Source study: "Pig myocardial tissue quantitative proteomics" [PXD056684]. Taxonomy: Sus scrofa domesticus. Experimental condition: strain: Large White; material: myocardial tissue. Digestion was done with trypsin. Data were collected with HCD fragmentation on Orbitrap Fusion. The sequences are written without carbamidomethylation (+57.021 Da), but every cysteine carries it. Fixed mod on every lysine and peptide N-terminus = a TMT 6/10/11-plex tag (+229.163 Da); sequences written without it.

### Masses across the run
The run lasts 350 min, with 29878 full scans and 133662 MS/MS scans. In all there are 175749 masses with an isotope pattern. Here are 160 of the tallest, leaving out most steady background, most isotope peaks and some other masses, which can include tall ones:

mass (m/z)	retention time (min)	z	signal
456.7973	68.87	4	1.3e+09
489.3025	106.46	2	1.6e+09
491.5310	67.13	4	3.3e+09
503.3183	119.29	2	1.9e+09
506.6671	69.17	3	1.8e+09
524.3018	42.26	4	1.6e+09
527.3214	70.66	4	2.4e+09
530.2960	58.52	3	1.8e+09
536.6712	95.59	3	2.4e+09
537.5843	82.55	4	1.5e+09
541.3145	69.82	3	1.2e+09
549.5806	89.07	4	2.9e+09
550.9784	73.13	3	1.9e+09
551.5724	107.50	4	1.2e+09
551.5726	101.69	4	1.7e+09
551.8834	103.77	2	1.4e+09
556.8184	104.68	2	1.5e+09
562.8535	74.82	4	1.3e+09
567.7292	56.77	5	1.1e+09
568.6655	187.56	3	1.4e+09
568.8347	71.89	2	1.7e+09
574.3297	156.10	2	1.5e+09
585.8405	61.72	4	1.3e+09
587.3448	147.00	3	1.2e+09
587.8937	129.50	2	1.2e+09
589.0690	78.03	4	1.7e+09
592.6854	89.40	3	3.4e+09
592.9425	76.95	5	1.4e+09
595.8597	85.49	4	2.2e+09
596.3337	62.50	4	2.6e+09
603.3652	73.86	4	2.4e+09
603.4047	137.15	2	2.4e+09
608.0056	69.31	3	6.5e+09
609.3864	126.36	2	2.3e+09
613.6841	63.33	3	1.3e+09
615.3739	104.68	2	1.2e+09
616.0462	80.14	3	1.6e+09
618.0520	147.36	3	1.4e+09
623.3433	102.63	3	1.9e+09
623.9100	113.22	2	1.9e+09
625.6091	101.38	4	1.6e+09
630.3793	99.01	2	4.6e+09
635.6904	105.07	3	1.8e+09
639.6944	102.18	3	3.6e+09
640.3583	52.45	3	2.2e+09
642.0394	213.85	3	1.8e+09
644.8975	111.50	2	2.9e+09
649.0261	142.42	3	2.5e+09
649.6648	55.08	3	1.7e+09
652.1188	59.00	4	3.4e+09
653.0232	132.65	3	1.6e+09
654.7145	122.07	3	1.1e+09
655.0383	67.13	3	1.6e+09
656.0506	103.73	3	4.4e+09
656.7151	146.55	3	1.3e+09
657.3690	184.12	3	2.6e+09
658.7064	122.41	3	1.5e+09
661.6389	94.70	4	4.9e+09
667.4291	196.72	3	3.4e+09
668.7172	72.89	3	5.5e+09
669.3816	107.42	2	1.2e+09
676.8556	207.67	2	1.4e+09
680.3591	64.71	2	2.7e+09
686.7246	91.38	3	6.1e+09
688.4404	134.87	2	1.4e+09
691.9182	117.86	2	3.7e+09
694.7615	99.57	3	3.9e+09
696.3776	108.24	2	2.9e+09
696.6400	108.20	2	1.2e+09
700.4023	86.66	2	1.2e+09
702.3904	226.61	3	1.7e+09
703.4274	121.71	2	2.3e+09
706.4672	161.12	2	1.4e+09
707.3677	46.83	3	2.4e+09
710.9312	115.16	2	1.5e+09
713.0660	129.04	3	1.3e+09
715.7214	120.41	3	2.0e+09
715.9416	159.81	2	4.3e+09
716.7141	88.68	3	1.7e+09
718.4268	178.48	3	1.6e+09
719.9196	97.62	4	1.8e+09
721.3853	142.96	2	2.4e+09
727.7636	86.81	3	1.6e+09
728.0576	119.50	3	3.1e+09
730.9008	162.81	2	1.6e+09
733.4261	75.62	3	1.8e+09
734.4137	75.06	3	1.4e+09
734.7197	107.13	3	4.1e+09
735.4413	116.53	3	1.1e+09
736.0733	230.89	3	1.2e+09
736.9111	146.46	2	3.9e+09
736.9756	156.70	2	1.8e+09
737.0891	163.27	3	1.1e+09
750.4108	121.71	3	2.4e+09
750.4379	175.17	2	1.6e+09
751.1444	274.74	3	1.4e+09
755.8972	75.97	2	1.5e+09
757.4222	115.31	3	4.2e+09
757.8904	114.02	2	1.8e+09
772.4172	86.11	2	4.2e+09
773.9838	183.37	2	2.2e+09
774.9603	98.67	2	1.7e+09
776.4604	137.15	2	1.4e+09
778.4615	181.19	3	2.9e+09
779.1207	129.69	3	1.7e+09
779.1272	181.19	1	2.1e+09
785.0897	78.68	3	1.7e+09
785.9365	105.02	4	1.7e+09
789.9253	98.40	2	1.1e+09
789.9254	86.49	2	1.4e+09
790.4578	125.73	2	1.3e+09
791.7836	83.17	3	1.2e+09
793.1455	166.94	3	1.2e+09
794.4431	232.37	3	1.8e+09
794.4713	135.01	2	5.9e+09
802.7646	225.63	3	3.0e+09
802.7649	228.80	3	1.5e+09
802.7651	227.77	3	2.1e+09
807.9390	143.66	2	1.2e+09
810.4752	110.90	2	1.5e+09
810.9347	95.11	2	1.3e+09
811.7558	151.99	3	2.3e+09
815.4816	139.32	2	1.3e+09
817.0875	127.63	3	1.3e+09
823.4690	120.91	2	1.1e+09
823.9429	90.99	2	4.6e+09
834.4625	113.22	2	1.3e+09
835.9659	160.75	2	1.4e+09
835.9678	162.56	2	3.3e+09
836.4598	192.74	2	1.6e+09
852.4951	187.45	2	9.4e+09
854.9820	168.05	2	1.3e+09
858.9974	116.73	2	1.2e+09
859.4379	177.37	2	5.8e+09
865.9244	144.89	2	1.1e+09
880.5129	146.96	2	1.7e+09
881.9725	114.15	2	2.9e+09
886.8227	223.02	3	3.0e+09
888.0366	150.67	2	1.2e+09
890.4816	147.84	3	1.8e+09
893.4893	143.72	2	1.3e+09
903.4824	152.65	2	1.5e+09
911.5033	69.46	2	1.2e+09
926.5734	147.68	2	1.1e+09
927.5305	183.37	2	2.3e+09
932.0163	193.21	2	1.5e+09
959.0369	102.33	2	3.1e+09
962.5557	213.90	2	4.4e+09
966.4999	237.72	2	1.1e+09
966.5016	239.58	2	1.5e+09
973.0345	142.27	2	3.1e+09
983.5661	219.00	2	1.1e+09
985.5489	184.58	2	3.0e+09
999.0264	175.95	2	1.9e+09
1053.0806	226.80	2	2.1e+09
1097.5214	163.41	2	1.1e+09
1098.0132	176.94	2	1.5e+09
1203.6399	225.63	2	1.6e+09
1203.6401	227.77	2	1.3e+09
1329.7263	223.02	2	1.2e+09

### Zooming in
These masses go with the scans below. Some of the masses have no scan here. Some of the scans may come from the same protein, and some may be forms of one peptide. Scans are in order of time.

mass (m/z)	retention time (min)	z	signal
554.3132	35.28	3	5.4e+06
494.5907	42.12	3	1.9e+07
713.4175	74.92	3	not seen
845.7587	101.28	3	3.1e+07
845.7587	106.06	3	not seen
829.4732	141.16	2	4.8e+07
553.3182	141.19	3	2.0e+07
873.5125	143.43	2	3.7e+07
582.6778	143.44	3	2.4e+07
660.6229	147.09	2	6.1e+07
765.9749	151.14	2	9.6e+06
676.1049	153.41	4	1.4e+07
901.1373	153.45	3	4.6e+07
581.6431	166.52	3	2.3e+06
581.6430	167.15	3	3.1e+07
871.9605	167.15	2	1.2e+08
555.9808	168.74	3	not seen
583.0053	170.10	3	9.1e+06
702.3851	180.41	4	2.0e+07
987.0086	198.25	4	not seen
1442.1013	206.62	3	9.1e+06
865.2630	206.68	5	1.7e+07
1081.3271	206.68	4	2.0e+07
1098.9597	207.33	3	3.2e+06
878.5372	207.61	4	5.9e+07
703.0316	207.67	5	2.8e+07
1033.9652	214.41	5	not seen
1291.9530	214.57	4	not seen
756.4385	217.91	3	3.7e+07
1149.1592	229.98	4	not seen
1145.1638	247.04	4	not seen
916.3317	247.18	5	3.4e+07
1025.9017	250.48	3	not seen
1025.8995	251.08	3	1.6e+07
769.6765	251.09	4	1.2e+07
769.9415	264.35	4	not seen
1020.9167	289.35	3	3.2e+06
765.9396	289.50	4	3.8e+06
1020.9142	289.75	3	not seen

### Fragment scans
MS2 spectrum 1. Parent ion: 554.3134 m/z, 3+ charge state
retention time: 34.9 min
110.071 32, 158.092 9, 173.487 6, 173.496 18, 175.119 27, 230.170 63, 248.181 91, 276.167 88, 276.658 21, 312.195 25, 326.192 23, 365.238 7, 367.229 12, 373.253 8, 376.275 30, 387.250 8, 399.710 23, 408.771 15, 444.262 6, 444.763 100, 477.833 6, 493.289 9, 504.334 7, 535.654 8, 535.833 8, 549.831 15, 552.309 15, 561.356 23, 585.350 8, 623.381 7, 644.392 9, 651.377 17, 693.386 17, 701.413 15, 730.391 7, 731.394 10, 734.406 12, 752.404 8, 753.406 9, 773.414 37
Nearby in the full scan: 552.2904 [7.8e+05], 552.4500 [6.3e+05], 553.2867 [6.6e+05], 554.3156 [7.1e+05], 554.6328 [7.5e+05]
Call: KGEDPLATDTR
ID confidence: 0.99
Explained peaks: 175.119 y1; 276.167 y2; 773.414 y7; 387.250 b3 2+; 444.763 b4 2+; 493.289 b5 2+; 549.831 b6 2+; 585.350 b7 2+; 693.386 b9 2+; 158.092 y1-NH3; 230.170 whole tag

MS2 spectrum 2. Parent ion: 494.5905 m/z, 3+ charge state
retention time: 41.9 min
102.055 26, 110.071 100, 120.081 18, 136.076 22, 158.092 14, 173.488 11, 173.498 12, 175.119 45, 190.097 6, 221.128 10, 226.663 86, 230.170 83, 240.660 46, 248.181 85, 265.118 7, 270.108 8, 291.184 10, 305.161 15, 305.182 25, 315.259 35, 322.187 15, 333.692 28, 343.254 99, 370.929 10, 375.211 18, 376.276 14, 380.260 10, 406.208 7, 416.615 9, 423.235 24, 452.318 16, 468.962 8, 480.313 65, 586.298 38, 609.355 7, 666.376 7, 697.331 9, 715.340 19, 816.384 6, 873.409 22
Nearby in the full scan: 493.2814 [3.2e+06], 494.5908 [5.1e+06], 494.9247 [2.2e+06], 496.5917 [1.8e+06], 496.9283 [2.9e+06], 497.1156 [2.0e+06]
Call: LHEGTEYTFR
ID confidence: 0.99
Explained peaks: 175.119 y1; 322.187 y2; 423.235 y3; 586.298 y4; 715.340 y5; 816.384 y6; 873.409 y7; 343.254 b1; 480.313 b2; 240.660 b2 2+; 609.355 b3; 305.182 b3 2+; 666.376 b4; 333.692 b4 2+; 158.092 y1-NH3; 305.161 y2-NH3; 406.208 y3-NH3; 697.331 y5-H2O; 375.211 b5-H2O 2+; 315.259 a1; 452.318 a2; 265.118 internal-YT; 102.055 immonium E; 110.071 immonium H; 120.081 immonium F; 136.076 immonium Y; 230.170 whole tag

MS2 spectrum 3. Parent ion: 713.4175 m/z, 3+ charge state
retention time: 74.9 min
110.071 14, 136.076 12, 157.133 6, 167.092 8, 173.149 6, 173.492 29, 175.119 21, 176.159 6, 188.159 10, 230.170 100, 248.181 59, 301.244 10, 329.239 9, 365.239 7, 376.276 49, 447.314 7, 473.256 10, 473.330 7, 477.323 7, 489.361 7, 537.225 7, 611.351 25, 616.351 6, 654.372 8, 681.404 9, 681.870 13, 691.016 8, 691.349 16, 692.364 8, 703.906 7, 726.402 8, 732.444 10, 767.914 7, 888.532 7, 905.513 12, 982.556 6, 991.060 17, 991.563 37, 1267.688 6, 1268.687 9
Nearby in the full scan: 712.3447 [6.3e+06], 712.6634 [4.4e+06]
Call: VSAENKYGVGEGLK
ID confidence: 0.99
Explained peaks: 376.276 y1; 489.361 y2; 732.444 y5; 888.532 y7; 905.513 y13 2+; 329.239 b1; 616.351 b4; 654.372 b8 2+; 703.906 b9 2+; 301.244 a1; 136.076 immonium Y; 230.170 whole tag

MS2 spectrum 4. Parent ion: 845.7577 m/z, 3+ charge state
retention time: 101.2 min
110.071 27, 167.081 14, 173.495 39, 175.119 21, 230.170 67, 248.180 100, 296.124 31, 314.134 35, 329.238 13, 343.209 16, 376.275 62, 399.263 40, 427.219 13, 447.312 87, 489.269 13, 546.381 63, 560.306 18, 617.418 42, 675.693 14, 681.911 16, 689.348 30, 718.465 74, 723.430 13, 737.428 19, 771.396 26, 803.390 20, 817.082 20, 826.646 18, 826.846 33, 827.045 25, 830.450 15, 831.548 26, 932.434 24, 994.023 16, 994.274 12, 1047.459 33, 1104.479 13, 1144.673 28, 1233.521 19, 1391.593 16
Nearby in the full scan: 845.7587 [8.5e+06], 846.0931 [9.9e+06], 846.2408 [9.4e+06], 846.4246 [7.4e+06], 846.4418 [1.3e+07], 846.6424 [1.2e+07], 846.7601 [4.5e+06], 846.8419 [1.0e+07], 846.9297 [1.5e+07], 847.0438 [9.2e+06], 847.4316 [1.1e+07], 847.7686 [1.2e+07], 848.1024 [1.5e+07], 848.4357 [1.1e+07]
Call: VCAENEN(deam)GEGTPSEITAVAK
ID confidence: 0.99
Explained peaks: 376.275 y1; 447.312 y2; 546.381 y3; 617.418 y4; 718.465 y5; 831.548 y6; 1144.673 y9; 329.238 b1; 489.269 b2; 560.306 b3; 689.348 b4; 803.390 b5; 932.434 b6; 1047.459 b7; 1104.479 b8; 1233.521 b9; 1391.593 b11; 296.124 internal-PSE-H2O; 314.134 internal-PSE; 427.219 internal-PSEI; 230.170 whole tag

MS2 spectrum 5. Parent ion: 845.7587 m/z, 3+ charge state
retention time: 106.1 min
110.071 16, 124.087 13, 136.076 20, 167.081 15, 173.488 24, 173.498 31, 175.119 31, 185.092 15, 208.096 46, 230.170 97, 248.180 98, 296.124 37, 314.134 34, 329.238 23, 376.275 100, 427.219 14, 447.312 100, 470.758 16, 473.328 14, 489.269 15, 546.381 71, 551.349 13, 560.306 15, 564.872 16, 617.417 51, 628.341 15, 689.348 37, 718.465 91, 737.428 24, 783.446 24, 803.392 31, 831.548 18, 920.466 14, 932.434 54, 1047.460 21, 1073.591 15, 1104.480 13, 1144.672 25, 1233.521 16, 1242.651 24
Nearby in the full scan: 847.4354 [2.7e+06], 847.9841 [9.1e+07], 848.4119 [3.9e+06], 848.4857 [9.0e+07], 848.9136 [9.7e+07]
Same precursor as scan 4, but 5 min later. Shared peaks include that scan's b9, y1, y2, y3, y4, y5, y6 and y9.
Call: VCAENEN(deam)GEGTPSEITAVAK
ID confidence: 0.99
Explained peaks: 376.275 y1; 447.312 y2; 546.381 y3; 617.417 y4; 718.465 y5; 831.548 y6; 1144.672 y9; 329.238 b1; 489.269 b2; 560.306 b3; 689.348 b4; 803.392 b5; 932.434 b6; 1047.460 b7; 1104.480 b8; 1233.521 b9; 167.081 internal-PS-H2O; 185.092 internal-PS; 296.124 internal-PSE-H2O; 314.134 internal-PSE; 427.219 internal-PSEI; 230.170 whole tag

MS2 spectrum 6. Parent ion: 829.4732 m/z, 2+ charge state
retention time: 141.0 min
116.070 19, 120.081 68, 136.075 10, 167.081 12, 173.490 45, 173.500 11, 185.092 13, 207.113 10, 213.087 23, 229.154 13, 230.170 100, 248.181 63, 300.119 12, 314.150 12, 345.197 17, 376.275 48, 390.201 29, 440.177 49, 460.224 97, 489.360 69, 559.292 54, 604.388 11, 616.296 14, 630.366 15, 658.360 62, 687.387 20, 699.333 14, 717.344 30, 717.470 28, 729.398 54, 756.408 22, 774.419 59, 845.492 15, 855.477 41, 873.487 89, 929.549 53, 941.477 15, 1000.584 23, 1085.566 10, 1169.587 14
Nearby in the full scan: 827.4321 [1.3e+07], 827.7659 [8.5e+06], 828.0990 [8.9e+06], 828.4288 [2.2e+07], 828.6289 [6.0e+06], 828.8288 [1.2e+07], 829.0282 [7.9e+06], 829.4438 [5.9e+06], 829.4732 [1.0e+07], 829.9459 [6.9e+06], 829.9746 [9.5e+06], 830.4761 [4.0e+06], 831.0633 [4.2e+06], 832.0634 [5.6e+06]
Call: DDVVAPDLDLK
ID confidence: 0.99
Explained peaks: 376.275 y1; 489.360 y2; 604.388 y3; 717.470 y4; 929.549 y6; 1000.584 y7; 345.197 b1; 460.224 b2; 559.292 b3; 658.360 b4; 729.398 b5; 941.477 b7; 1169.587 b9; 630.366 a4; 185.092 internal-PD-CO; 213.087 internal-PD; 230.170 whole tag
Probable co-eluting peptide: QVTESVPDSGTVLP, charge 2, m/z 829.45; its peaks: 116.070 y1; 229.154 y2; 687.387 b4; 774.419 b5; 873.487 b6; 1085.566 b8

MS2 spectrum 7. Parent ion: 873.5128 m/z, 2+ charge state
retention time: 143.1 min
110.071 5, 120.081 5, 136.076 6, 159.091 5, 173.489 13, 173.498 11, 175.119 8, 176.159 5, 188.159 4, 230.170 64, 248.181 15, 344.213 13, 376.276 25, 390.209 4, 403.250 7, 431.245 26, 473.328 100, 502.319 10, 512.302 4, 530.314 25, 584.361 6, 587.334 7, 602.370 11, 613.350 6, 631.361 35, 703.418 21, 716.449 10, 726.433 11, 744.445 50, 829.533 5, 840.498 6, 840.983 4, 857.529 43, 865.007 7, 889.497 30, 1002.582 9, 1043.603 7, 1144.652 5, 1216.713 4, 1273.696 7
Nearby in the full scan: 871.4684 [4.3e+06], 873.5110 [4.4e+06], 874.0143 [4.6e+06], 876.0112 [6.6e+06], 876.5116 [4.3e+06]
Call: NSVTLIWTEPK
ID confidence: 0.99
Explained peaks: 376.276 y1; 473.328 y2; 602.370 y3; 703.418 y4; 889.497 y5; 1002.582 y6; 1216.713 y8; 344.213 b1; 431.245 b2; 530.314 b3; 631.361 b4; 744.445 b5; 857.529 b6; 1043.603 b7; 1144.652 b8; 1273.696 b9; 584.361 y3-H2O; 512.302 b3-H2O; 613.350 b4-H2O; 726.433 b5-H2O; 840.498 b6-NH3; 403.250 a2; 502.319 a3; 716.449 a5; 829.533 a6; 865.007 precursor-NH3 2+; 159.091 immonium W; 230.170 whole tag

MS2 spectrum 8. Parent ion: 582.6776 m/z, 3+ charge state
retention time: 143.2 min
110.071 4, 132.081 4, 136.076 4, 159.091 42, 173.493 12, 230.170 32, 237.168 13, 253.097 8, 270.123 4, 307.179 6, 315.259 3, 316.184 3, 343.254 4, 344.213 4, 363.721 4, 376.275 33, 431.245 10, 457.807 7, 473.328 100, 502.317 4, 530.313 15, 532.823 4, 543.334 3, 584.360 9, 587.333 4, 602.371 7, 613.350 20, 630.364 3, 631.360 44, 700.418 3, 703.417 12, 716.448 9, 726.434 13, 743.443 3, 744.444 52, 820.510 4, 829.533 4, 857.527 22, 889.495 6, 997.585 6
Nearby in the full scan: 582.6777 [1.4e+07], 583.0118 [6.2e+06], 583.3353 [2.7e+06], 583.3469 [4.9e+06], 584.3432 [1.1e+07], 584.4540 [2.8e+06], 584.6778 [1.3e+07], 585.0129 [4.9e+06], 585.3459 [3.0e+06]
Same neutral mass as scan 7, at another charge and at about the same time. The peaks in common include scan 7's b4, b5, b6, y1, y2, y3, y4 and y5.
Call: NSVTLIWTEPK
ID confidence: 0.99
Explained peaks: 376.275 y1; 473.328 y2; 237.168 y2 2+; 602.371 y3; 703.417 y4; 889.495 y5; 344.213 b1; 431.245 b2; 530.313 b3; 631.360 b4; 744.444 b5; 857.527 b6; 584.360 y3-H2O; 613.350 b4-H2O; 726.434 b5-H2O; 502.317 a3; 716.448 a5; 829.533 a6; 159.091 immonium W; 230.170 whole tag

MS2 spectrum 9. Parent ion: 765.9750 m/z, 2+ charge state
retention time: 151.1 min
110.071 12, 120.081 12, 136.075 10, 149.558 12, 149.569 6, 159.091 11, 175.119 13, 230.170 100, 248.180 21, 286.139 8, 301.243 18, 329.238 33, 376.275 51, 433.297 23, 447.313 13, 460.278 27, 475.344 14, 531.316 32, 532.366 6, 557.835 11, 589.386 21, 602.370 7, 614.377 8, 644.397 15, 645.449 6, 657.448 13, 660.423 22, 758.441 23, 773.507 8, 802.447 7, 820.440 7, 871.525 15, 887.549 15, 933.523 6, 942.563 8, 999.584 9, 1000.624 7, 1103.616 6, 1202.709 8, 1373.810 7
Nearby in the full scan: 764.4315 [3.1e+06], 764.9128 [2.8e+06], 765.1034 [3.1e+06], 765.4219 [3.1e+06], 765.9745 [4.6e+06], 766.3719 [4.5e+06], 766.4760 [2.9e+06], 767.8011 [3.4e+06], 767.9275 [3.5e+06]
Call: VMAINLAGVGK
ID confidence: 0.99
Explained peaks: 376.275 y1; 433.297 y2; 532.366 y3; 589.386 y4; 660.423 y5; 773.507 y6; 887.549 y7; 1202.709 y10; 329.238 b1; 460.278 b2; 531.316 b3; 644.397 b4; 758.441 b5; 871.525 b6; 942.563 b7; 999.584 b8; 301.243 a1; 230.170 whole tag

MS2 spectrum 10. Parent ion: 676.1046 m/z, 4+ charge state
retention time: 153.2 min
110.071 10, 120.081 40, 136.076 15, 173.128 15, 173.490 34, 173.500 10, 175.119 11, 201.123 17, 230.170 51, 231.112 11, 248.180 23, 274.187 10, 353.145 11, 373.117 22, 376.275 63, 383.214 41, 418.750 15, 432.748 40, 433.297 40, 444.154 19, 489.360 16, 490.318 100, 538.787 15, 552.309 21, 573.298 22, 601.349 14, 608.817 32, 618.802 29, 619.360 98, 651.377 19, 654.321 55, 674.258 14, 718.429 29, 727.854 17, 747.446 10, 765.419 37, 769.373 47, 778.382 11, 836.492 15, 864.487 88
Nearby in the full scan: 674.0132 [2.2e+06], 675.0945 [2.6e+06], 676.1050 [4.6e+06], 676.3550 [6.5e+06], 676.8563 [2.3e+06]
Call: ANHVNVPDCAFTVTDLVEGGK
ID confidence: 0.99
Explained peaks: 376.275 y1; 433.297 y2; 490.318 y3; 619.360 y4; 718.429 y5; 552.309 b3; 651.377 b4; 765.419 b5; 383.214 b5 2+; 864.487 b6; 432.748 b6 2+; 538.787 b8 2+; 618.802 b9 2+; 654.321 b10 2+; 727.854 b11 2+; 778.382 b12 2+; 601.349 y4-H2O; 769.373 b12-H2O 2+; 836.492 a6; 173.128 internal-TV-CO; 201.123 internal-TV; 373.117 internal-PDC; 444.154 internal-PDCA; 110.071 immonium H; 120.081 immonium F; 230.170 whole tag

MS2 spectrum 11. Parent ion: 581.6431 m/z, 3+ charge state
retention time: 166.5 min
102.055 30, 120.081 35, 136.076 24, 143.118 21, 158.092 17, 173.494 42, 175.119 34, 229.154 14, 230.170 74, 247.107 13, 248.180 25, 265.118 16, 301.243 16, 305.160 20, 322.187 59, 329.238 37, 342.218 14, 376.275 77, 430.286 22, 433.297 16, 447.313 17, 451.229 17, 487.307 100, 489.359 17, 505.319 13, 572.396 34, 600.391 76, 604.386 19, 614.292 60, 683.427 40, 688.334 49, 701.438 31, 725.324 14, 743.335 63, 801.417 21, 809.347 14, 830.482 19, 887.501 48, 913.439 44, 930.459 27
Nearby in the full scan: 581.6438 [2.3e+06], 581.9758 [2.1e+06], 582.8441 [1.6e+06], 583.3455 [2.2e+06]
Call: VTGLTEGLEYEFR
ID confidence: 0.99
Explained peaks: 175.119 y1; 322.187 y2; 451.229 y3; 614.292 y4; 743.335 y5; 913.439 y7; 329.238 b1; 430.286 b2; 487.307 b3; 600.391 b4; 701.438 b5; 830.482 b6; 887.501 b7; 158.092 y1-NH3; 305.160 y2-NH3; 725.324 y5-H2O; 683.427 b5-H2O; 301.243 a1; 572.396 a4; 102.055 immonium E; 120.081 immonium F; 136.076 immonium Y; 230.170 whole tag

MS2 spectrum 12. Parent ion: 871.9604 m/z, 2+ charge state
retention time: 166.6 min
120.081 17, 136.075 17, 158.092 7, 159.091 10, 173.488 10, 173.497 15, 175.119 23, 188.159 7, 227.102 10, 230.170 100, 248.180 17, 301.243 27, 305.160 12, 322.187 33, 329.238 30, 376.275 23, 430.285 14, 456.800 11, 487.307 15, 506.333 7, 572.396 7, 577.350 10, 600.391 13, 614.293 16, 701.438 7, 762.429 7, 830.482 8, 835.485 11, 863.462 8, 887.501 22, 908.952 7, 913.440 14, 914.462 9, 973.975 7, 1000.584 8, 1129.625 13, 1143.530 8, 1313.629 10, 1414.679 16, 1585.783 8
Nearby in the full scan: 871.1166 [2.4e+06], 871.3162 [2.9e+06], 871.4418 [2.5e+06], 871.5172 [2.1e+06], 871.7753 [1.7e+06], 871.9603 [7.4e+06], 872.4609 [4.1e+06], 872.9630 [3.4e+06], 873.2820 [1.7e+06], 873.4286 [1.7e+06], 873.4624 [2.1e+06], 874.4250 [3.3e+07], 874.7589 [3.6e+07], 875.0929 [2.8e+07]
The same neutral mass as scan 11, in a different charge state and at about the same time. Shared peaks include that scan's b4, b5, b6, b7, y1, y2, y4 and y7.
Call: VTGLTEGLEYEFR
ID confidence: 0.99
Explained peaks: 175.119 y1; 322.187 y2; 614.293 y4; 913.440 y7; 1143.530 y9; 1313.629 y11; 1414.679 y12; 329.238 b1; 430.285 b2; 487.307 b3; 600.391 b4; 701.438 b5; 830.482 b6; 887.501 b7; 1000.584 b8; 1129.625 b9; 158.092 y1-NH3; 305.160 y2-NH3; 301.243 a1; 572.396 a4; 120.081 immonium F; 136.075 immonium Y; 230.170 whole tag

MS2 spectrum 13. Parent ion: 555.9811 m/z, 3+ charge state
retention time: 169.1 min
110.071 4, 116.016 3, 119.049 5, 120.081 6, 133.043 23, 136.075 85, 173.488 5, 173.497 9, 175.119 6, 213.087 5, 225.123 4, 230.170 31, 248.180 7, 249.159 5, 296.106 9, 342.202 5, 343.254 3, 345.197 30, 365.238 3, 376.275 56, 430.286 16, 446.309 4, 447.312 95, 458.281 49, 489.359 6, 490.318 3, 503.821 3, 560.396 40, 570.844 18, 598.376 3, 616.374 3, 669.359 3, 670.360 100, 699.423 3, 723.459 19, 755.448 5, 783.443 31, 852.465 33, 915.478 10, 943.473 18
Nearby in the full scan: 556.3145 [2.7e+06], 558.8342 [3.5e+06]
Call: DIPDLCYLAK
ID confidence: 0.99
Explained peaks: 376.275 y1; 447.312 y2; 560.396 y3; 723.459 y4; 345.197 b1; 458.281 b2; 670.360 b4; 783.443 b5; 943.473 b6; 430.286 a2; 755.448 a5; 915.478 a6; 213.087 internal-PD; 133.043 immonium C(cam); 136.075 immonium Y; 230.170 whole tag

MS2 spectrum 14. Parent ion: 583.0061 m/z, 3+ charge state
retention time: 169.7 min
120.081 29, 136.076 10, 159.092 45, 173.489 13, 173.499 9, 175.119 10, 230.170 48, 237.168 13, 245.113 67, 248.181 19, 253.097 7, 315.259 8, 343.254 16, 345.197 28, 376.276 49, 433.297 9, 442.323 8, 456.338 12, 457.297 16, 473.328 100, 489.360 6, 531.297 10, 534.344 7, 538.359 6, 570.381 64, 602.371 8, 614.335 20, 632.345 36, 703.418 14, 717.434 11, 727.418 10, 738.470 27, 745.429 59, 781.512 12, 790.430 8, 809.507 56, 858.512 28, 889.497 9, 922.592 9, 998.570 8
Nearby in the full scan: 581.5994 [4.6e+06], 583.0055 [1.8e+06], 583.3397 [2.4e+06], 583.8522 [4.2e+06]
Compared with scan 7, this peptide measures about 0.99 Da heavier. The peaks in common include scan 7's y1, y2, y3, y4 and y5. Shifted by that mass: scan 7's b1 to 345.197, b3 to 531.297, b4 to 632.345, b5 to 745.429, b6 to 858.512.
Call: N(deam)SVTLIWTEPK
ID confidence: 0.99
Explained peaks: 376.276 y1; 473.328 y2; 237.168 y2 2+; 602.371 y3; 703.418 y4; 889.497 y5; 345.197 b1; 531.297 b3; 632.345 b4; 745.429 b5; 858.512 b6; 614.335 b4-H2O; 727.418 b5-H2O; 717.434 a5; 159.092 immonium W; 230.170 whole tag

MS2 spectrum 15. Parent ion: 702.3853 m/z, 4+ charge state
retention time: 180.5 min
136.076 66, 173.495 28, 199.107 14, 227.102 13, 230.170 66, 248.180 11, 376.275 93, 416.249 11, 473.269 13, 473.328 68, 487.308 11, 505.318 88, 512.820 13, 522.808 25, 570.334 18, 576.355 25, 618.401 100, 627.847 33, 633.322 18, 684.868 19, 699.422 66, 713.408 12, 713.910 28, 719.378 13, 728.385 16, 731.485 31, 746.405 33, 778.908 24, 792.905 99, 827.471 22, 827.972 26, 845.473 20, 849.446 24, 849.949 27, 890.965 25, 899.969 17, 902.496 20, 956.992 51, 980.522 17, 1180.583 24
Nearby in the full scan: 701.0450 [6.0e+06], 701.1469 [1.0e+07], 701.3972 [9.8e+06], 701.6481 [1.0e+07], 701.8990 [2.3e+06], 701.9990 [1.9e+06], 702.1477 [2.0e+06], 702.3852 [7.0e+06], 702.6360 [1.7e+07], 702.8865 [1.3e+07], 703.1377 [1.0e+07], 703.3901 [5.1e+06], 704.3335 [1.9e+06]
Call: WGPPKDDGGSEITNYILEK
ID confidence: 0.99
Explained peaks: 376.275 y1; 505.318 y2; 618.401 y3; 731.485 y4; 746.405 y16 3+; 416.249 b1; 473.269 b2; 512.820 b5 2+; 627.847 b7 2+; 684.868 b9 2+; 728.385 b10 2+; 792.905 b11 2+; 849.446 b12 2+; 899.969 b13 2+; 956.992 b14 2+; 487.308 y2-H2O; 719.378 b10-H2O 2+; 890.965 b13-H2O 2+; 136.076 immonium Y; 230.170 whole tag; 849.949 b12 2+ iso1

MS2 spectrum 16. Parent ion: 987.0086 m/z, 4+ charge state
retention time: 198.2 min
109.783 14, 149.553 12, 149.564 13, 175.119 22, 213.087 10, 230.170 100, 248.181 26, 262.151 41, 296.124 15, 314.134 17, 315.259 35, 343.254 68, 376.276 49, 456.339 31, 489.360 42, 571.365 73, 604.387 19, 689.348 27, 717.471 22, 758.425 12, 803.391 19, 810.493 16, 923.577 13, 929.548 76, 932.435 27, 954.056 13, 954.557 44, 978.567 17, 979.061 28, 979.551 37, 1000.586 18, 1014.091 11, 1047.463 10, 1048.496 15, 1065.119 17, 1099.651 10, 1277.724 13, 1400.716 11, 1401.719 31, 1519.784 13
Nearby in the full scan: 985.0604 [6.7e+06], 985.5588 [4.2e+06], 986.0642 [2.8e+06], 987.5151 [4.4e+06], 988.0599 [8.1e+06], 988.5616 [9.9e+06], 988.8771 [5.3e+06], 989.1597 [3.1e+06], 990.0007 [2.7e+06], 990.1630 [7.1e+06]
Against scan 5, the neutral mass is about 1409.75 Da heavier. Recurring here: scan 5's b4, b5, b6, b7 and y1.
Call: VCAENEN(deam)GEGTPSEITAVAKDDVVAPDLDLK
ID confidence: 0.90
Explained peaks: 376.276 y1; 489.360 y2; 604.387 y3; 717.471 y4; 929.548 y6; 1000.586 y7; 1099.651 y8; 978.567 y14 2+; 1014.091 y15 2+; 1277.724 y20 2+; 689.348 b4; 803.391 b5; 932.435 b6; 1047.463 b7; 296.124 internal-PSE-H2O; 314.134 internal-PSE; 230.170 whole tag; 979.061 y14 2+ iso1

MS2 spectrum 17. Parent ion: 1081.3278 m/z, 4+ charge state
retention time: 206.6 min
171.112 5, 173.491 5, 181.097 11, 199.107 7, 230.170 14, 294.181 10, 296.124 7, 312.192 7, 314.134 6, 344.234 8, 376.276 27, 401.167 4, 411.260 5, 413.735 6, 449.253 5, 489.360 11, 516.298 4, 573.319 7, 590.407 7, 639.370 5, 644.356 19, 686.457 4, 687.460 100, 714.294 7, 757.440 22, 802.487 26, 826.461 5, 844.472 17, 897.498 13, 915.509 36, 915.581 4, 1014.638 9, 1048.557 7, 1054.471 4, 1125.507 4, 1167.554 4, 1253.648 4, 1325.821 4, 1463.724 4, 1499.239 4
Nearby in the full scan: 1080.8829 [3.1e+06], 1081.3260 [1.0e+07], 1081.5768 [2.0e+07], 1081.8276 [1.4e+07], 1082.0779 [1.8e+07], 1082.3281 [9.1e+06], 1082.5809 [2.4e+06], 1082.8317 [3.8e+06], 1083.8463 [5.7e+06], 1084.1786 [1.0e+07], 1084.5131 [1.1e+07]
Call: NTAGAISAPSESTETIICKDEYEAPTIVLDPTIK
ID confidence: 0.90
Explained peaks: 376.276 y1; 489.360 y2; 590.407 y3; 687.460 y4; 344.234 y4 2+; 802.487 y5; 1014.638 y7; 1325.821 y10; 516.298 b3; 573.319 b4; 644.356 b5; 757.440 b6; 844.472 b7; 915.509 b8; 1463.724 b23 2+; 1499.239 b24 2+; 826.461 b7-H2O; 897.498 b8-H2O; 171.112 internal-PT-CO; 181.097 internal-PT-H2O; 199.107 internal-PT; 294.181 internal-PTI-H2O; 296.124 internal-PSE-H2O; 312.192 internal-PTI; 314.134 internal-PSE; 401.167 internal-PSES; 411.260 internal-PTIV; 639.370 internal-PTIVLD; 230.170 whole tag

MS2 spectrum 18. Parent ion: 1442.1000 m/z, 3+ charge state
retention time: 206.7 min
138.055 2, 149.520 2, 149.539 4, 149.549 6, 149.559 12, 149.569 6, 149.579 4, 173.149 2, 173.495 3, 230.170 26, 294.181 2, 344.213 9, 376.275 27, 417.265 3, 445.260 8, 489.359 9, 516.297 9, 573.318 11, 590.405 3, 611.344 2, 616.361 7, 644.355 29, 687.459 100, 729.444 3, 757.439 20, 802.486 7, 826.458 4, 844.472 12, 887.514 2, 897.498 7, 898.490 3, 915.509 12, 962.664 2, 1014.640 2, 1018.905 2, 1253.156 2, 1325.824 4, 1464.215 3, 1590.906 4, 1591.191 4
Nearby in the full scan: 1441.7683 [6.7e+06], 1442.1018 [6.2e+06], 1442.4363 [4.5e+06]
Call: NTAGAISAPSESTETIICKDEYEAPTIVLDPTIK picked at isotope +2
ID confidence: 0.90
Explained peaks: 376.275 y1; 489.359 y2; 590.405 y3; 687.459 y4; 802.486 y5; 1014.640 y7; 1325.824 y10; 344.213 b1; 445.260 b2; 516.297 b3; 573.318 b4; 644.355 b5; 757.439 b6; 844.472 b7; 915.509 b8; 1253.156 b20 2+; 826.458 b7-H2O; 897.498 b8-H2O; 898.490 b8-NH3; 417.265 a2; 616.361 a5; 729.444 a6; 887.514 a8; 230.170 whole tag

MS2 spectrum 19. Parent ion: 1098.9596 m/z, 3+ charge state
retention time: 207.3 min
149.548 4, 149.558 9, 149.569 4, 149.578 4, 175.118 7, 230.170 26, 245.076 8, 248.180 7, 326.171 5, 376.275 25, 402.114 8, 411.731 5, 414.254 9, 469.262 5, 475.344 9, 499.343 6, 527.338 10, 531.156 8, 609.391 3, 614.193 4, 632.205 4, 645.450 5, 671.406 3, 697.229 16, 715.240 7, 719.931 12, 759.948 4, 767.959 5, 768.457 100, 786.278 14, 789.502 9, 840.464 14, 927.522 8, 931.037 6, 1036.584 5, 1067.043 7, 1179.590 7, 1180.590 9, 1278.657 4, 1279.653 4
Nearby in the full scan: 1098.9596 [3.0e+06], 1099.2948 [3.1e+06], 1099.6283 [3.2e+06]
Call: PSLPSEPVVALDPIDPPGKPEVINVTR
ID confidence: 0.90
Explained peaks: 175.118 y1; 927.522 y8; 671.406 y10 2+; 719.931 y11 2+; 768.457 y12 2+; 931.037 y15 2+; 414.254 b2; 527.338 b3; 840.464 b6; 1036.584 b8; 759.948 y12-NH3 2+; 499.343 a3; 326.171 internal-EPV; 609.391 internal-PPGK; 230.170 whole tag

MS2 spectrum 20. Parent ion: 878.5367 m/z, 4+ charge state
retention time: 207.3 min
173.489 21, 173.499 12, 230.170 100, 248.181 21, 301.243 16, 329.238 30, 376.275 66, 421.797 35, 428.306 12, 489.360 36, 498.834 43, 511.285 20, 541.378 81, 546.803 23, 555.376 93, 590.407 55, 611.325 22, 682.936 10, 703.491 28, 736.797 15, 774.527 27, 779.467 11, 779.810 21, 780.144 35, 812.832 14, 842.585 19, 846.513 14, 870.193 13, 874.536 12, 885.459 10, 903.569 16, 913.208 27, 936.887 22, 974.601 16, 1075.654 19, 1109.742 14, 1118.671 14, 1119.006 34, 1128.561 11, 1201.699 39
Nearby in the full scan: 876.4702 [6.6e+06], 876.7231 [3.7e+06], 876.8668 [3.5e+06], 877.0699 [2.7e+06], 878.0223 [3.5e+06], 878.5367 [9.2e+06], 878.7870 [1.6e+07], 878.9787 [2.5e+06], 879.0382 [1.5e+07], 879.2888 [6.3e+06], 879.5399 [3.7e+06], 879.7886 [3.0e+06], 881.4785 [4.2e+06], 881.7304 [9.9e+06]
Call: VVGKPGIPTGPIKFEEVTAEAITLK
ID confidence: 0.99
Explained peaks: 376.275 y1; 489.360 y2; 590.407 y3; 703.491 y4; 774.527 y5; 903.569 y6; 974.601 y7; 1075.654 y8; 1201.699 y18 2+; 329.238 b1; 428.306 b2; 842.585 b4; 421.797 b4 2+; 498.834 b6 2+; 1109.742 b7; 555.376 b7 2+; 682.936 b10 2+; 736.797 b15 3+; 779.810 b16 3+; 812.832 b17 3+; 846.513 b18 3+; 870.193 b19 3+; 913.208 b20 3+; 936.887 b21 3+; 301.243 a1; 230.170 whole tag; 780.144 b16 3+ iso1

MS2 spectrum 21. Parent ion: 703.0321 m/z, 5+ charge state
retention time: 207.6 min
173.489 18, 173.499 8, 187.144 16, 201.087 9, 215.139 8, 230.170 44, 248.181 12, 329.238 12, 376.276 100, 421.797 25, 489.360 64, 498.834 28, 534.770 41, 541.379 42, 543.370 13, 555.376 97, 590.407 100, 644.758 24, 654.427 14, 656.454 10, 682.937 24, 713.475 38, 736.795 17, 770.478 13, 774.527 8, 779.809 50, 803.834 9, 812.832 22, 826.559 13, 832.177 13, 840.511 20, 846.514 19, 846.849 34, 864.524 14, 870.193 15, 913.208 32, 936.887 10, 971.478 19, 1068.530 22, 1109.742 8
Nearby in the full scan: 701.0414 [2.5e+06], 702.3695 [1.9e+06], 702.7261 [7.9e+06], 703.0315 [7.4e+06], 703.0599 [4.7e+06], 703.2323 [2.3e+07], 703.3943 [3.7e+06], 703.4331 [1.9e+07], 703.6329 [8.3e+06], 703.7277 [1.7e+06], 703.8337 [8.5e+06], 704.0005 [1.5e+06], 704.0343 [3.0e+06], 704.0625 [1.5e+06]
The same neutral mass as scan 20, at another charge and at about the same time. Recurring here: scan 20's b18 3+, b19 3+, b20 3+, b21 3+, y1, y2, y3 and y5.
Call: VVGKPGIPTGPIKFEEVTAEAITLK
ID confidence: 0.99
Explained peaks: 376.276 y1; 489.360 y2; 590.407 y3; 774.527 y5; 329.238 b1; 421.797 b4 2+; 498.834 b6 2+; 1109.742 b7; 555.376 b7 2+; 654.427 b9 2+; 682.937 b10 2+; 644.758 b13 3+; 736.795 b15 3+; 779.809 b16 3+; 812.832 b17 3+; 846.514 b18 3+; 870.193 b19 3+; 913.208 b20 3+; 936.887 b21 3+; 187.144 internal-IT-CO; 201.087 internal-AE; 215.139 internal-IT; 230.170 whole tag; 846.849 b18 3+ iso1
Probable co-eluting peptide: LTVLGLPDPPEDAEVVGR, charge 3, m/z 702.72; its peaks: 543.370 b3; 656.454 b4; 713.475 b5; 826.559 b6; 971.478 y9; 1068.530 y10

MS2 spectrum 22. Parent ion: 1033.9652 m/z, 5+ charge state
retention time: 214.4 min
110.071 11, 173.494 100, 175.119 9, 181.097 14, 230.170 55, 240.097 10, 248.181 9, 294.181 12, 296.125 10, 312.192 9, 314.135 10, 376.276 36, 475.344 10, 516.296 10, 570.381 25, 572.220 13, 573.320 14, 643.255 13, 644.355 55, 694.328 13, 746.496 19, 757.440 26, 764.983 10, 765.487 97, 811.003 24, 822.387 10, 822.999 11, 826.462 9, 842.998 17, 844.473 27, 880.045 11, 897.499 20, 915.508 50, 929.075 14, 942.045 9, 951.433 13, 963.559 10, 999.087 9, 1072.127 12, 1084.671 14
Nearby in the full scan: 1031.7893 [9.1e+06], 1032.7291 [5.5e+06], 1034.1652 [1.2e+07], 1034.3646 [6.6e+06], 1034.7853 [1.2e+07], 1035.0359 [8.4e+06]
Call: NTAGAISAPSESTETIICKDEYEAPTIVLDPTIKDGLTVK picked at isotope +1
ID confidence: 0.90
Explained peaks: 376.276 y1; 475.344 y2; 746.496 y5; 765.487 y10 2+; 822.999 y11 2+; 929.075 y13 2+; 1084.671 y16 2+; 516.296 b3; 573.320 b4; 644.355 b5; 757.440 b6; 844.473 b7; 915.508 b8; 826.462 b7-H2O; 897.499 b8-H2O; 294.181 internal-PTI-H2O; 296.125 internal-PSE-H2O; 312.192 internal-PTI; 314.135 internal-PSE; 230.170 whole tag

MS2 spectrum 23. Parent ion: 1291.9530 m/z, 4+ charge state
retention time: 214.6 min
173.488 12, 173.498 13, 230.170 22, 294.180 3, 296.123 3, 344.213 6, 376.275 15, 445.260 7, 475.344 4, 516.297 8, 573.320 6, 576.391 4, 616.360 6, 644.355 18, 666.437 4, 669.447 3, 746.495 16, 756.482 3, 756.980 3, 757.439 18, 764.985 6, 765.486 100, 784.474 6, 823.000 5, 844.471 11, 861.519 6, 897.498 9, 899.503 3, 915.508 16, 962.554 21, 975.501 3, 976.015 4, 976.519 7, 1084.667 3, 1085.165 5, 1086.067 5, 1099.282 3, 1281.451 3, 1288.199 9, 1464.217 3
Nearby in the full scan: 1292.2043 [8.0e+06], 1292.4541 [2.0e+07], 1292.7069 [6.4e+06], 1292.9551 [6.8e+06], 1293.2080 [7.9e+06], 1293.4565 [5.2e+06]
Against scan 17, this peptide measures about 842.50 Da heavier. Shared peaks include scan 17's b3, b4, b5, b6, b7, b8 and y1. Shifted by that mass, divided by the ion's charge: scan 17's y4 2+ to 765.486 (y10 2+ here).
Call: NTAGAISAPSESTETIICKDEYEAPTIVLDPTIKDGLTVK
ID confidence: 0.90
Explained peaks: 376.275 y1; 475.344 y2; 576.391 y3; 746.495 y5; 861.519 y6; 666.437 y8 2+; 765.486 y10 2+; 823.000 y11 2+; 1084.667 y16 2+; 344.213 b1; 445.260 b2; 516.297 b3; 573.320 b4; 644.355 b5; 757.439 b6; 844.471 b7; 915.508 b8; 756.482 y10-H2O 2+; 756.980 y10-NH3 2+; 897.498 b8-H2O; 616.360 a5; 669.447 internal-PTIK; 784.474 internal-PTIKD; 230.170 whole tag; 1085.165 y16 2+ iso1

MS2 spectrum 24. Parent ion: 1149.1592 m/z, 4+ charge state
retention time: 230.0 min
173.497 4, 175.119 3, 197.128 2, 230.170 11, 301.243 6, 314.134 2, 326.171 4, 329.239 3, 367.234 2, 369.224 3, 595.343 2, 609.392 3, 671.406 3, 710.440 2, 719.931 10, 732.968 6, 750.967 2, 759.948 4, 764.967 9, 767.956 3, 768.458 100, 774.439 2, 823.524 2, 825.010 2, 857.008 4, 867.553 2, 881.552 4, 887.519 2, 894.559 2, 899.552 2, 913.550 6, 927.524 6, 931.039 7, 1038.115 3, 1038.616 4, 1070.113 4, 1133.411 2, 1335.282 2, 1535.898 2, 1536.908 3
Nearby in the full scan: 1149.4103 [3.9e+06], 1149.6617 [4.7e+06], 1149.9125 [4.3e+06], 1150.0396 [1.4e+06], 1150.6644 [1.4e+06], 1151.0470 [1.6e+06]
Relative to scan 19, this peptide measures about 1298.75 Da heavier. Recurring here: scan 19's y1, y8, y10 2+, y11 2+, y12 2+ and y15 2+.
Call: VM(ox)AINLAGVGKPSLPSEPVVALDPIDPPGKPEVINVTR
ID confidence: 0.90
Explained peaks: 175.119 y1; 927.524 y8; 671.406 y10 2+; 719.931 y11 2+; 1535.898 y12; 768.458 y12 2+; 931.039 y15 2+; 329.239 b1; 774.439 b5; 887.519 b6; 764.967 b11 2+; 857.008 b13 2+; 913.550 b14 2+; 1070.113 b17 2+; 759.948 y12-NH3 2+; 710.440 b5-CH4SO; 823.524 b6-CH4SO; 894.559 b7-CH4SO; 301.243 a1; 197.128 internal-PV; 314.134 internal-PSE; 326.171 internal-EPV; 367.234 internal-PVVA; 595.343 internal-PVVALD; 609.392 internal-PPGK; 230.170 whole tag; 1536.908 y12 iso1

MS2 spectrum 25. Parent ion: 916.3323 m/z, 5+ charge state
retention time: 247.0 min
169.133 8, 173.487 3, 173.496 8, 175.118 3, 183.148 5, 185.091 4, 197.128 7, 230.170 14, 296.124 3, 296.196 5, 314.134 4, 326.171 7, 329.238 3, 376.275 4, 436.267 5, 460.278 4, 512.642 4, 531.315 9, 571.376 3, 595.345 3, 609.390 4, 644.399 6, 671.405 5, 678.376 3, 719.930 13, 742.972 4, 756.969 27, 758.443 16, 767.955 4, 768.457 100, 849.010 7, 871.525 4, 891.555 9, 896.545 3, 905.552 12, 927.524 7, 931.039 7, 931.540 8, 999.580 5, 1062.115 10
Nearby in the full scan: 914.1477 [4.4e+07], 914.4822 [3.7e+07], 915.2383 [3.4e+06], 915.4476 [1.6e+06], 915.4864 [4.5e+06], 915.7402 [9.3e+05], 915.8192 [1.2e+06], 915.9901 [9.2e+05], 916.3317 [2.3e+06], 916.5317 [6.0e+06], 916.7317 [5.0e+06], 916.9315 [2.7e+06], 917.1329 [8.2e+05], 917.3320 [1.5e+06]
Relative to scan 24, this peptide measures about 15.98 Da lighter. The peaks in common include scan 24's b1, y1, y8, y10 2+, y11 2+, y12 2+ and y15 2+. Moved by the same mass, divided by the ion's charge: that scan's b5 to 758.443, b6 to 871.525, b11 2+ to 756.969, b13 2+ to 849.010, b14 2+ to 905.552.
Call: VMAINLAGVGKPSLPSEPVVALDPIDPPGKPEVINVTR
ID confidence: 0.90
Explained peaks: 175.118 y1; 927.524 y8; 671.405 y10 2+; 719.930 y11 2+; 768.457 y12 2+; 512.642 y12 3+; 931.039 y15 2+; 329.238 b1; 460.278 b2; 531.315 b3; 644.399 b4; 758.443 b5; 871.525 b6; 999.580 b8; 756.969 b11 2+; 849.010 b13 2+; 905.552 b14 2+; 1062.115 b17 2+; 896.545 b14-H2O 2+; 169.133 internal-PV-CO; 185.091 internal-PS; 197.128 internal-PV; 296.124 internal-PSE-H2O; 296.196 internal-PVV; 314.134 internal-PSE; 326.171 internal-EPV; 571.376 internal-GVGK; 595.345 internal-PVVALD; 609.390 internal-PPGK; 230.170 whole tag; 931.540 y15 2+ iso1

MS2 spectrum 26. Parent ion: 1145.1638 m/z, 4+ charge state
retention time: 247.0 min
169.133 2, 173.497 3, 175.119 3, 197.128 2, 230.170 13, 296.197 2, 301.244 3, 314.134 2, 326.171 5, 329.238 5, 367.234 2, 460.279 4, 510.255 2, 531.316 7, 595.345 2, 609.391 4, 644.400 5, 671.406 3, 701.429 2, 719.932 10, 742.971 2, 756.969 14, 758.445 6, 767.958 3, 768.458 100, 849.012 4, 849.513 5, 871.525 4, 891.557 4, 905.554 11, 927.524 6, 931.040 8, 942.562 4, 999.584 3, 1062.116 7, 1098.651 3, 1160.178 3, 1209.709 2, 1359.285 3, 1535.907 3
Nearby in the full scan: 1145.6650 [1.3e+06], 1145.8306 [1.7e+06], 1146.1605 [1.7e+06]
Same neutral mass as scan 25, in a different charge state and at about the same time. Recurring here: that scan's b14 2+, b17 2+, y1, y8, y10 2+, y11 2+, y12 2+ and y15 2+.
Call: VMAINLAGVGKPSLPSEPVVALDPIDPPGKPEVINVTR
ID confidence: 0.99
Explained peaks: 175.119 y1; 701.429 y6; 927.524 y8; 671.406 y10 2+; 719.932 y11 2+; 1535.907 y12; 768.458 y12 2+; 931.040 y15 2+; 329.238 b1; 460.279 b2; 531.316 b3; 644.400 b4; 758.445 b5; 871.525 b6; 942.562 b7; 999.584 b8; 1098.651 b9; 756.969 b11 2+; 849.012 b13 2+; 905.554 b14 2+; 1062.116 b17 2+; 1160.178 b19 2+; 1209.709 b20 2+; 1359.285 b23 2+; 301.244 a1; 169.133 internal-PV-CO; 197.128 internal-PV; 296.197 internal-PVV; 314.134 internal-PSE; 326.171 internal-EPV; 367.234 internal-PVVA; 510.255 internal-PSEPV; 595.345 internal-PVVALD; 609.391 internal-PPGK; 230.170 whole tag; 849.513 b13 2+ iso1

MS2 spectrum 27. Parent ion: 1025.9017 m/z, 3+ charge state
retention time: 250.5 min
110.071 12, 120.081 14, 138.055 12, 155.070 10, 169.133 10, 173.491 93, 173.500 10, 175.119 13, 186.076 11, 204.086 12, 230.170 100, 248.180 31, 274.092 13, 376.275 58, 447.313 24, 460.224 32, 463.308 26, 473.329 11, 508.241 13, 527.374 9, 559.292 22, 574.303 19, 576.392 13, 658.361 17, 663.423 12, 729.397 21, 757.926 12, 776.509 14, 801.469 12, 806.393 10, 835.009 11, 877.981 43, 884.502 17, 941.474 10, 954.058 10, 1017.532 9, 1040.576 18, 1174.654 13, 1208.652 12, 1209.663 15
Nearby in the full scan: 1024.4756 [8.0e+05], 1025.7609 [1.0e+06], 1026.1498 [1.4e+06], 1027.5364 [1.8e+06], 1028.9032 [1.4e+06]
Relative to scan 6, this peptide measures about 1417.75 Da heavier. Shared peaks include scan 6's b2, b3, b4, b5, b7 and y1.
Call: DDVVAPDLDLKDIPDLCYLAK
ID confidence: 0.99
Explained peaks: 376.275 y1; 447.313 y2; 1208.652 y8; 954.058 y12 2+; 1209.663 y17 2+; 460.224 b2; 559.292 b3; 658.361 b4; 729.397 b5; 941.474 b7; 877.981 b12 2+; 230.170 whole tag

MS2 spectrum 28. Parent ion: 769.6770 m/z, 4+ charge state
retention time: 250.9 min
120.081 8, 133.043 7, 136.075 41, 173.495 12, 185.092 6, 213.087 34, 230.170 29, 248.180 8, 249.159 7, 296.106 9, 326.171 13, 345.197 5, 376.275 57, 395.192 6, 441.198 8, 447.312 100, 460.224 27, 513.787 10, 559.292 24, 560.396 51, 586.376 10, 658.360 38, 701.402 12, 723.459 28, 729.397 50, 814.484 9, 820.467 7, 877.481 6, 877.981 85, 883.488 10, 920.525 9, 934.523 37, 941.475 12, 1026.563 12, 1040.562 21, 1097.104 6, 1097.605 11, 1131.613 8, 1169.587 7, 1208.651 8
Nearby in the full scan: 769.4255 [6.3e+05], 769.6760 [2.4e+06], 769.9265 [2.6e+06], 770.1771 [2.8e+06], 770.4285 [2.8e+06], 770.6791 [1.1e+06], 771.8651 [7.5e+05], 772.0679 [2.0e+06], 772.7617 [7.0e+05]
The same neutral mass as scan 27, in a different charge state and at about the same time. Recurring here: scan 27's b3, b4, b5, b7, b12 2+, y1, y2 and y8.
Call: DDVVAPDLDLKDIPDLCYLAK
ID confidence: 0.99
Explained peaks: 376.275 y1; 447.312 y2; 560.396 y3; 723.459 y4; 883.488 y5; 1208.651 y8; 345.197 b1; 460.224 b2; 559.292 b3; 658.360 b4; 729.397 b5; 941.475 b7; 1169.587 b9; 820.467 b11 2+; 877.981 b12 2+; 934.523 b13 2+; 1040.562 b15 2+; 1097.104 b16 2+; 701.402 a5; 185.092 internal-PD-CO; 213.087 internal-PD; 326.171 internal-PDL; 441.198 internal-PDLD; 586.376 internal-DLK; 133.043 immonium C(cam); 136.075 immonium Y; 230.170 whole tag; 1097.605 b16 2+ iso1

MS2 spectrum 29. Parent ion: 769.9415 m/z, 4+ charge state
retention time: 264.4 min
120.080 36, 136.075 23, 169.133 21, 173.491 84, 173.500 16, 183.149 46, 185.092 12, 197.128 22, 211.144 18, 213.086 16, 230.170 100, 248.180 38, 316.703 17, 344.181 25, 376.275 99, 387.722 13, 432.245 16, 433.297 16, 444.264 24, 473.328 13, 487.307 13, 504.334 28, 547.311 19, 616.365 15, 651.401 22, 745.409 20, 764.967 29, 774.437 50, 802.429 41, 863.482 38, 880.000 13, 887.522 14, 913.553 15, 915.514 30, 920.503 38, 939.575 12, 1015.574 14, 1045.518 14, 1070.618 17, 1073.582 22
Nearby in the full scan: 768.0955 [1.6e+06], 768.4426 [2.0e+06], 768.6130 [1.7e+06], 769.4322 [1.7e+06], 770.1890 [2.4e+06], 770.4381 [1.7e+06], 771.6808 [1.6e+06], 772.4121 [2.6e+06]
Relative to scan 24, this peptide measures about 1516.87 Da lighter. The peaks in common include that scan's b5, b6, b11 2+ and b14 2+.
Call: VM(ox)AINLAGVGKPSLPSEPVVALDPID
ID confidence: 0.90
Explained peaks: 344.181 y3; 547.311 b3; 774.437 b5; 887.522 b6; 1015.574 b8; 764.967 b11 2+; 913.553 b14 2+; 920.503 y9-H2O; 230.170 whole tag

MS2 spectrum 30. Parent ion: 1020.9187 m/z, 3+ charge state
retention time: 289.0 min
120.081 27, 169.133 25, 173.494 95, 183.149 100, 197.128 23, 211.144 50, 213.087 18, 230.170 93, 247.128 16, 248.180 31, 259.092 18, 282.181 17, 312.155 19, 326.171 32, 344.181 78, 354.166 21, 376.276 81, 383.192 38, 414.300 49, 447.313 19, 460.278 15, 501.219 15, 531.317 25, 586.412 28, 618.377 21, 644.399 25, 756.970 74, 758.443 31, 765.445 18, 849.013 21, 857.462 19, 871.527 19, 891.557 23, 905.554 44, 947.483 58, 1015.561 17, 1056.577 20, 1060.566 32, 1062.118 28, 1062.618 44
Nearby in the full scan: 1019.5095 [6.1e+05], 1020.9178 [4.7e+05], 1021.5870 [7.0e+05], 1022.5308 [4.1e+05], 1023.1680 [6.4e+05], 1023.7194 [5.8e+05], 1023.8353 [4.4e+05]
Compared with scan 29, this peptide measures about 16.00 Da lighter. Recurring here: scan 29's y3. Moved by the same mass, divided by the ion's charge: scan 29's b3 to 531.317, b5 to 758.443, b6 to 871.527, b11 2+ to 756.970, b14 2+ to 905.554.
Call: VMAINLAGVGKPSLPSEPVVALDPID
ID confidence: 0.90
Explained peaks: 247.128 y2; 344.181 y3; 460.278 b2; 531.317 b3; 644.399 b4; 758.443 b5; 871.527 b6; 756.970 b11 2+; 849.013 b13 2+; 905.554 b14 2+; 1062.118 b17 2+; 326.171 y3-H2O; 230.170 whole tag; 1062.618 b17 2+ iso1

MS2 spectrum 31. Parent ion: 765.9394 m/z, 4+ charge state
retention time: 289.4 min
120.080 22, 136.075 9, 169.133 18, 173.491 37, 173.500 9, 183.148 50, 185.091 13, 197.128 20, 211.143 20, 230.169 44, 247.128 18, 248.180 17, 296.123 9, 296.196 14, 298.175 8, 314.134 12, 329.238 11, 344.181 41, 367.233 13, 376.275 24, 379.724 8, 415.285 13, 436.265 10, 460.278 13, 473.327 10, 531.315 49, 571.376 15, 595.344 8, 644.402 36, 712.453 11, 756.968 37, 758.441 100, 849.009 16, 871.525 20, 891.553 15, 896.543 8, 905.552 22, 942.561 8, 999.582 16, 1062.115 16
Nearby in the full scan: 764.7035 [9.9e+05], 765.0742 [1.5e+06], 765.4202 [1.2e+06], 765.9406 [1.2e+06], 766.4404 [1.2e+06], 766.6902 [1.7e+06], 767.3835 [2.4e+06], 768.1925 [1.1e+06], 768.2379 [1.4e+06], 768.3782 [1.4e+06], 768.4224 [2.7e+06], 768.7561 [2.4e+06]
Same neutral mass as scan 30, in a different charge state and at about the same time. Recurring here: that scan's b5, b6, b11 2+, b13 2+, b14 2+, b17 2+, y2 and y3.
Call: VMAINLAGVGKPSLPSEPVVALDPID
ID confidence: 0.99
Explained peaks: 247.128 y2; 344.181 y3; 329.238 b1; 460.278 b2; 531.315 b3; 644.402 b4; 758.441 b5; 871.525 b6; 942.561 b7; 999.582 b8; 756.968 b11 2+; 849.009 b13 2+; 905.552 b14 2+; 1062.115 b17 2+; 896.543 b14-H2O 2+; 169.133 internal-PV-CO; 183.148 internal-LP-CO; 185.091 internal-PS; 197.128 internal-PV; 211.143 internal-LP; 296.123 internal-PSE-H2O; 296.196 internal-PVV; 298.175 internal-PSL; 314.134 internal-PSE; 367.233 internal-PVVA; 415.285 internal-GK; 571.376 internal-GVGK; 595.344 internal-PVVALD; 230.169 whole tag

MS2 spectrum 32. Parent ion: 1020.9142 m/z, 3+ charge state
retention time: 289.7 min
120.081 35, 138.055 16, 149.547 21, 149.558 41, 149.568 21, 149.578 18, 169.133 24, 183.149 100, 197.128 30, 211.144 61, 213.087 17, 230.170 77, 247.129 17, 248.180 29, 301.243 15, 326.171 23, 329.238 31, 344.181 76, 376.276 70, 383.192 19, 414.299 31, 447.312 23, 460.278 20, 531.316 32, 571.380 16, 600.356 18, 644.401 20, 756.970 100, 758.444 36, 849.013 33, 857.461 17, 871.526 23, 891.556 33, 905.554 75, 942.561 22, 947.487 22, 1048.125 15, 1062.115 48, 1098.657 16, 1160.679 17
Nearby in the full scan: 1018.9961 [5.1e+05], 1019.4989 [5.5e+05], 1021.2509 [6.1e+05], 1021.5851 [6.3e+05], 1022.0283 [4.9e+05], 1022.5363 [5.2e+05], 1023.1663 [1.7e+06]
The same neutral mass as scan 31, at another charge and at about the same time. Recurring here: that scan's b6, b7, b11 2+, b13 2+, b14 2+, b17 2+, y2 and y3.
Call: VMAINLAGVGKPSLPSEPVVALDPID
ID confidence: 0.99
Explained peaks: 247.129 y2; 344.181 y3; 329.238 b1; 460.278 b2; 531.316 b3; 644.401 b4; 758.444 b5; 871.526 b6; 942.561 b7; 1098.657 b9; 756.970 b11 2+; 849.013 b13 2+; 905.554 b14 2+; 1062.115 b17 2+; 326.171 y3-H2O; 301.243 a1; 169.133 internal-PV-CO; 183.149 internal-LP-CO; 197.128 internal-PV; 211.144 internal-LP; 213.087 internal-DP; 571.380 internal-GVGK; 230.170 whole tag

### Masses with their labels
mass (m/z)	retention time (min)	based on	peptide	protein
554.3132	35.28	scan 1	KGEDPLATDTR	Titin (A0A8D1CN76)
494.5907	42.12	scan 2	LHEGTEYTFR	Titin (A0A8D1CN76)
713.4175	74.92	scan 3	VSAENKYGVGEGLK	Titin (A0A8D1CN76)
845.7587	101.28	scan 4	VCAENEN(deam)GEGTPSEITAVAK	Titin (A0A8D1CN76)
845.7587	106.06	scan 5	VCAENEN(deam)GEGTPSEITAVAK	Titin (A0A8D1CN76)
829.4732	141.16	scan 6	DDVVAPDLDLK	Titin (A0A8D1CN76)
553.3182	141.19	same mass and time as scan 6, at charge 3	DDVVAPDLDLK	Titin (A0A8D1CN76)
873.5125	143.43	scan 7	NSVTLIWTEPK	Titin (A0A8D1CN76)
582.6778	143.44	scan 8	NSVTLIWTEPK	Titin (A0A8D1CN76)
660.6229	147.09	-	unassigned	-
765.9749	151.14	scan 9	VMAINLAGVGK	Titin (A0A8D1CN76)
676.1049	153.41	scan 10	ANHVNVPDCAFTVTDLVEGGK	Titin (A0A8D1CN76)
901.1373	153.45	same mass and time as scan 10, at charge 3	ANHVNVPDCAFTVTDLVEGGK	Titin (A0A8D1CN76)
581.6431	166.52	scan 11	VTGLTEGLEYEFR	Titin (A0A8D1CN76)
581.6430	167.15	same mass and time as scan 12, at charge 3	VTGLTEGLEYEFR	Titin (A0A8D1CN76)
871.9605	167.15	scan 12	VTGLTEGLEYEFR	Titin (A0A8D1CN76)
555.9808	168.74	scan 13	DIPDLCYLAK	Titin (A0A8D1CN76)
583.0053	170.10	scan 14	N(deam)SVTLIWTEPK	Titin (A0A8D1CN76)
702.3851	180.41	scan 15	WGPPKDDGGSEITNYILEK	Titin (A0A8D1CN76)
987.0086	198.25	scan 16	VCAENEN(deam)GEGTPSEITAVAKDDVVAPDLDLK	Titin (A0A8D1CN76)
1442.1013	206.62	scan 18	NTAGAISAPSESTETIICKDEYEAPTIVLDPTIK picked at isotope +2	Titin (A0A8D1CN76)
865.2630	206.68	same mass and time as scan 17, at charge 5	NTAGAISAPSESTETIICKDEYEAPTIVLDPTIK	Titin (A0A8D1CN76)
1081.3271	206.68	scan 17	NTAGAISAPSESTETIICKDEYEAPTIVLDPTIK	Titin (A0A8D1CN76)
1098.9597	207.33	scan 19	PSLPSEPVVALDPIDPPGKPEVINVTR	Titin (A0A8D1CN76)
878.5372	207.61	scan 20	VVGKPGIPTGPIKFEEVTAEAITLK	Titin (A0A8D1CN76)
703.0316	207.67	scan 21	VVGKPGIPTGPIKFEEVTAEAITLK	Titin (A0A8D1CN76)
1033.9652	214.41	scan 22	NTAGAISAPSESTETIICKDEYEAPTIVLDPTIKDGLTVK picked at isotope +1	Titin (A0A8D1CN76)
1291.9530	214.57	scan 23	NTAGAISAPSESTETIICKDEYEAPTIVLDPTIKDGLTVK	Titin (A0A8D1CN76)
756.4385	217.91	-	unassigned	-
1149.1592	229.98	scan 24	VM(ox)AINLAGVGKPSLPSEPVVALDPIDPPGKPEVINVTR	Titin (A0A8D1CN76)
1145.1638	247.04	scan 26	VMAINLAGVGKPSLPSEPVVALDPIDPPGKPEVINVTR	Titin (A0A8D1CN76)
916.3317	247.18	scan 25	VMAINLAGVGKPSLPSEPVVALDPIDPPGKPEVINVTR	Titin (A0A8D1CN76)
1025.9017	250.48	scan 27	DDVVAPDLDLKDIPDLCYLAK	Titin (A0A8D1CN76)
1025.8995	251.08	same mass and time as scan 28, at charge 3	DDVVAPDLDLKDIPDLCYLAK	Titin (A0A8D1CN76)
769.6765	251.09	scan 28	DDVVAPDLDLKDIPDLCYLAK	Titin (A0A8D1CN76)
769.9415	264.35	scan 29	VM(ox)AINLAGVGKPSLPSEPVVALDPID	Titin (A0A8D1CN76)
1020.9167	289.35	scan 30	VMAINLAGVGKPSLPSEPVVALDPID	Titin (A0A8D1CN76)
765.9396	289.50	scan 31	VMAINLAGVGKPSLPSEPVVALDPID	Titin (A0A8D1CN76)
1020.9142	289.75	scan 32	VMAINLAGVGKPSLPSEPVVALDPID	Titin (A0A8D1CN76)

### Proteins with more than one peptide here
- Scans 1, 2, 3, 4, 5, 6, 7, 8, 9, 10, 11, 12, 13, 14, 15, 16, 17, 18, 19, 20, 21, 22, 23, 24, 25, 26, 27, 28, 29, 30, 31 and 32: 19 peptides of Titin (A0A8D1CN76). These scans cover residues 13552-13592, 13615-13625, 13669-13712, 13737-13760, 13834-13895, 13920-13940 and 13949-13988 of its 27023 residues.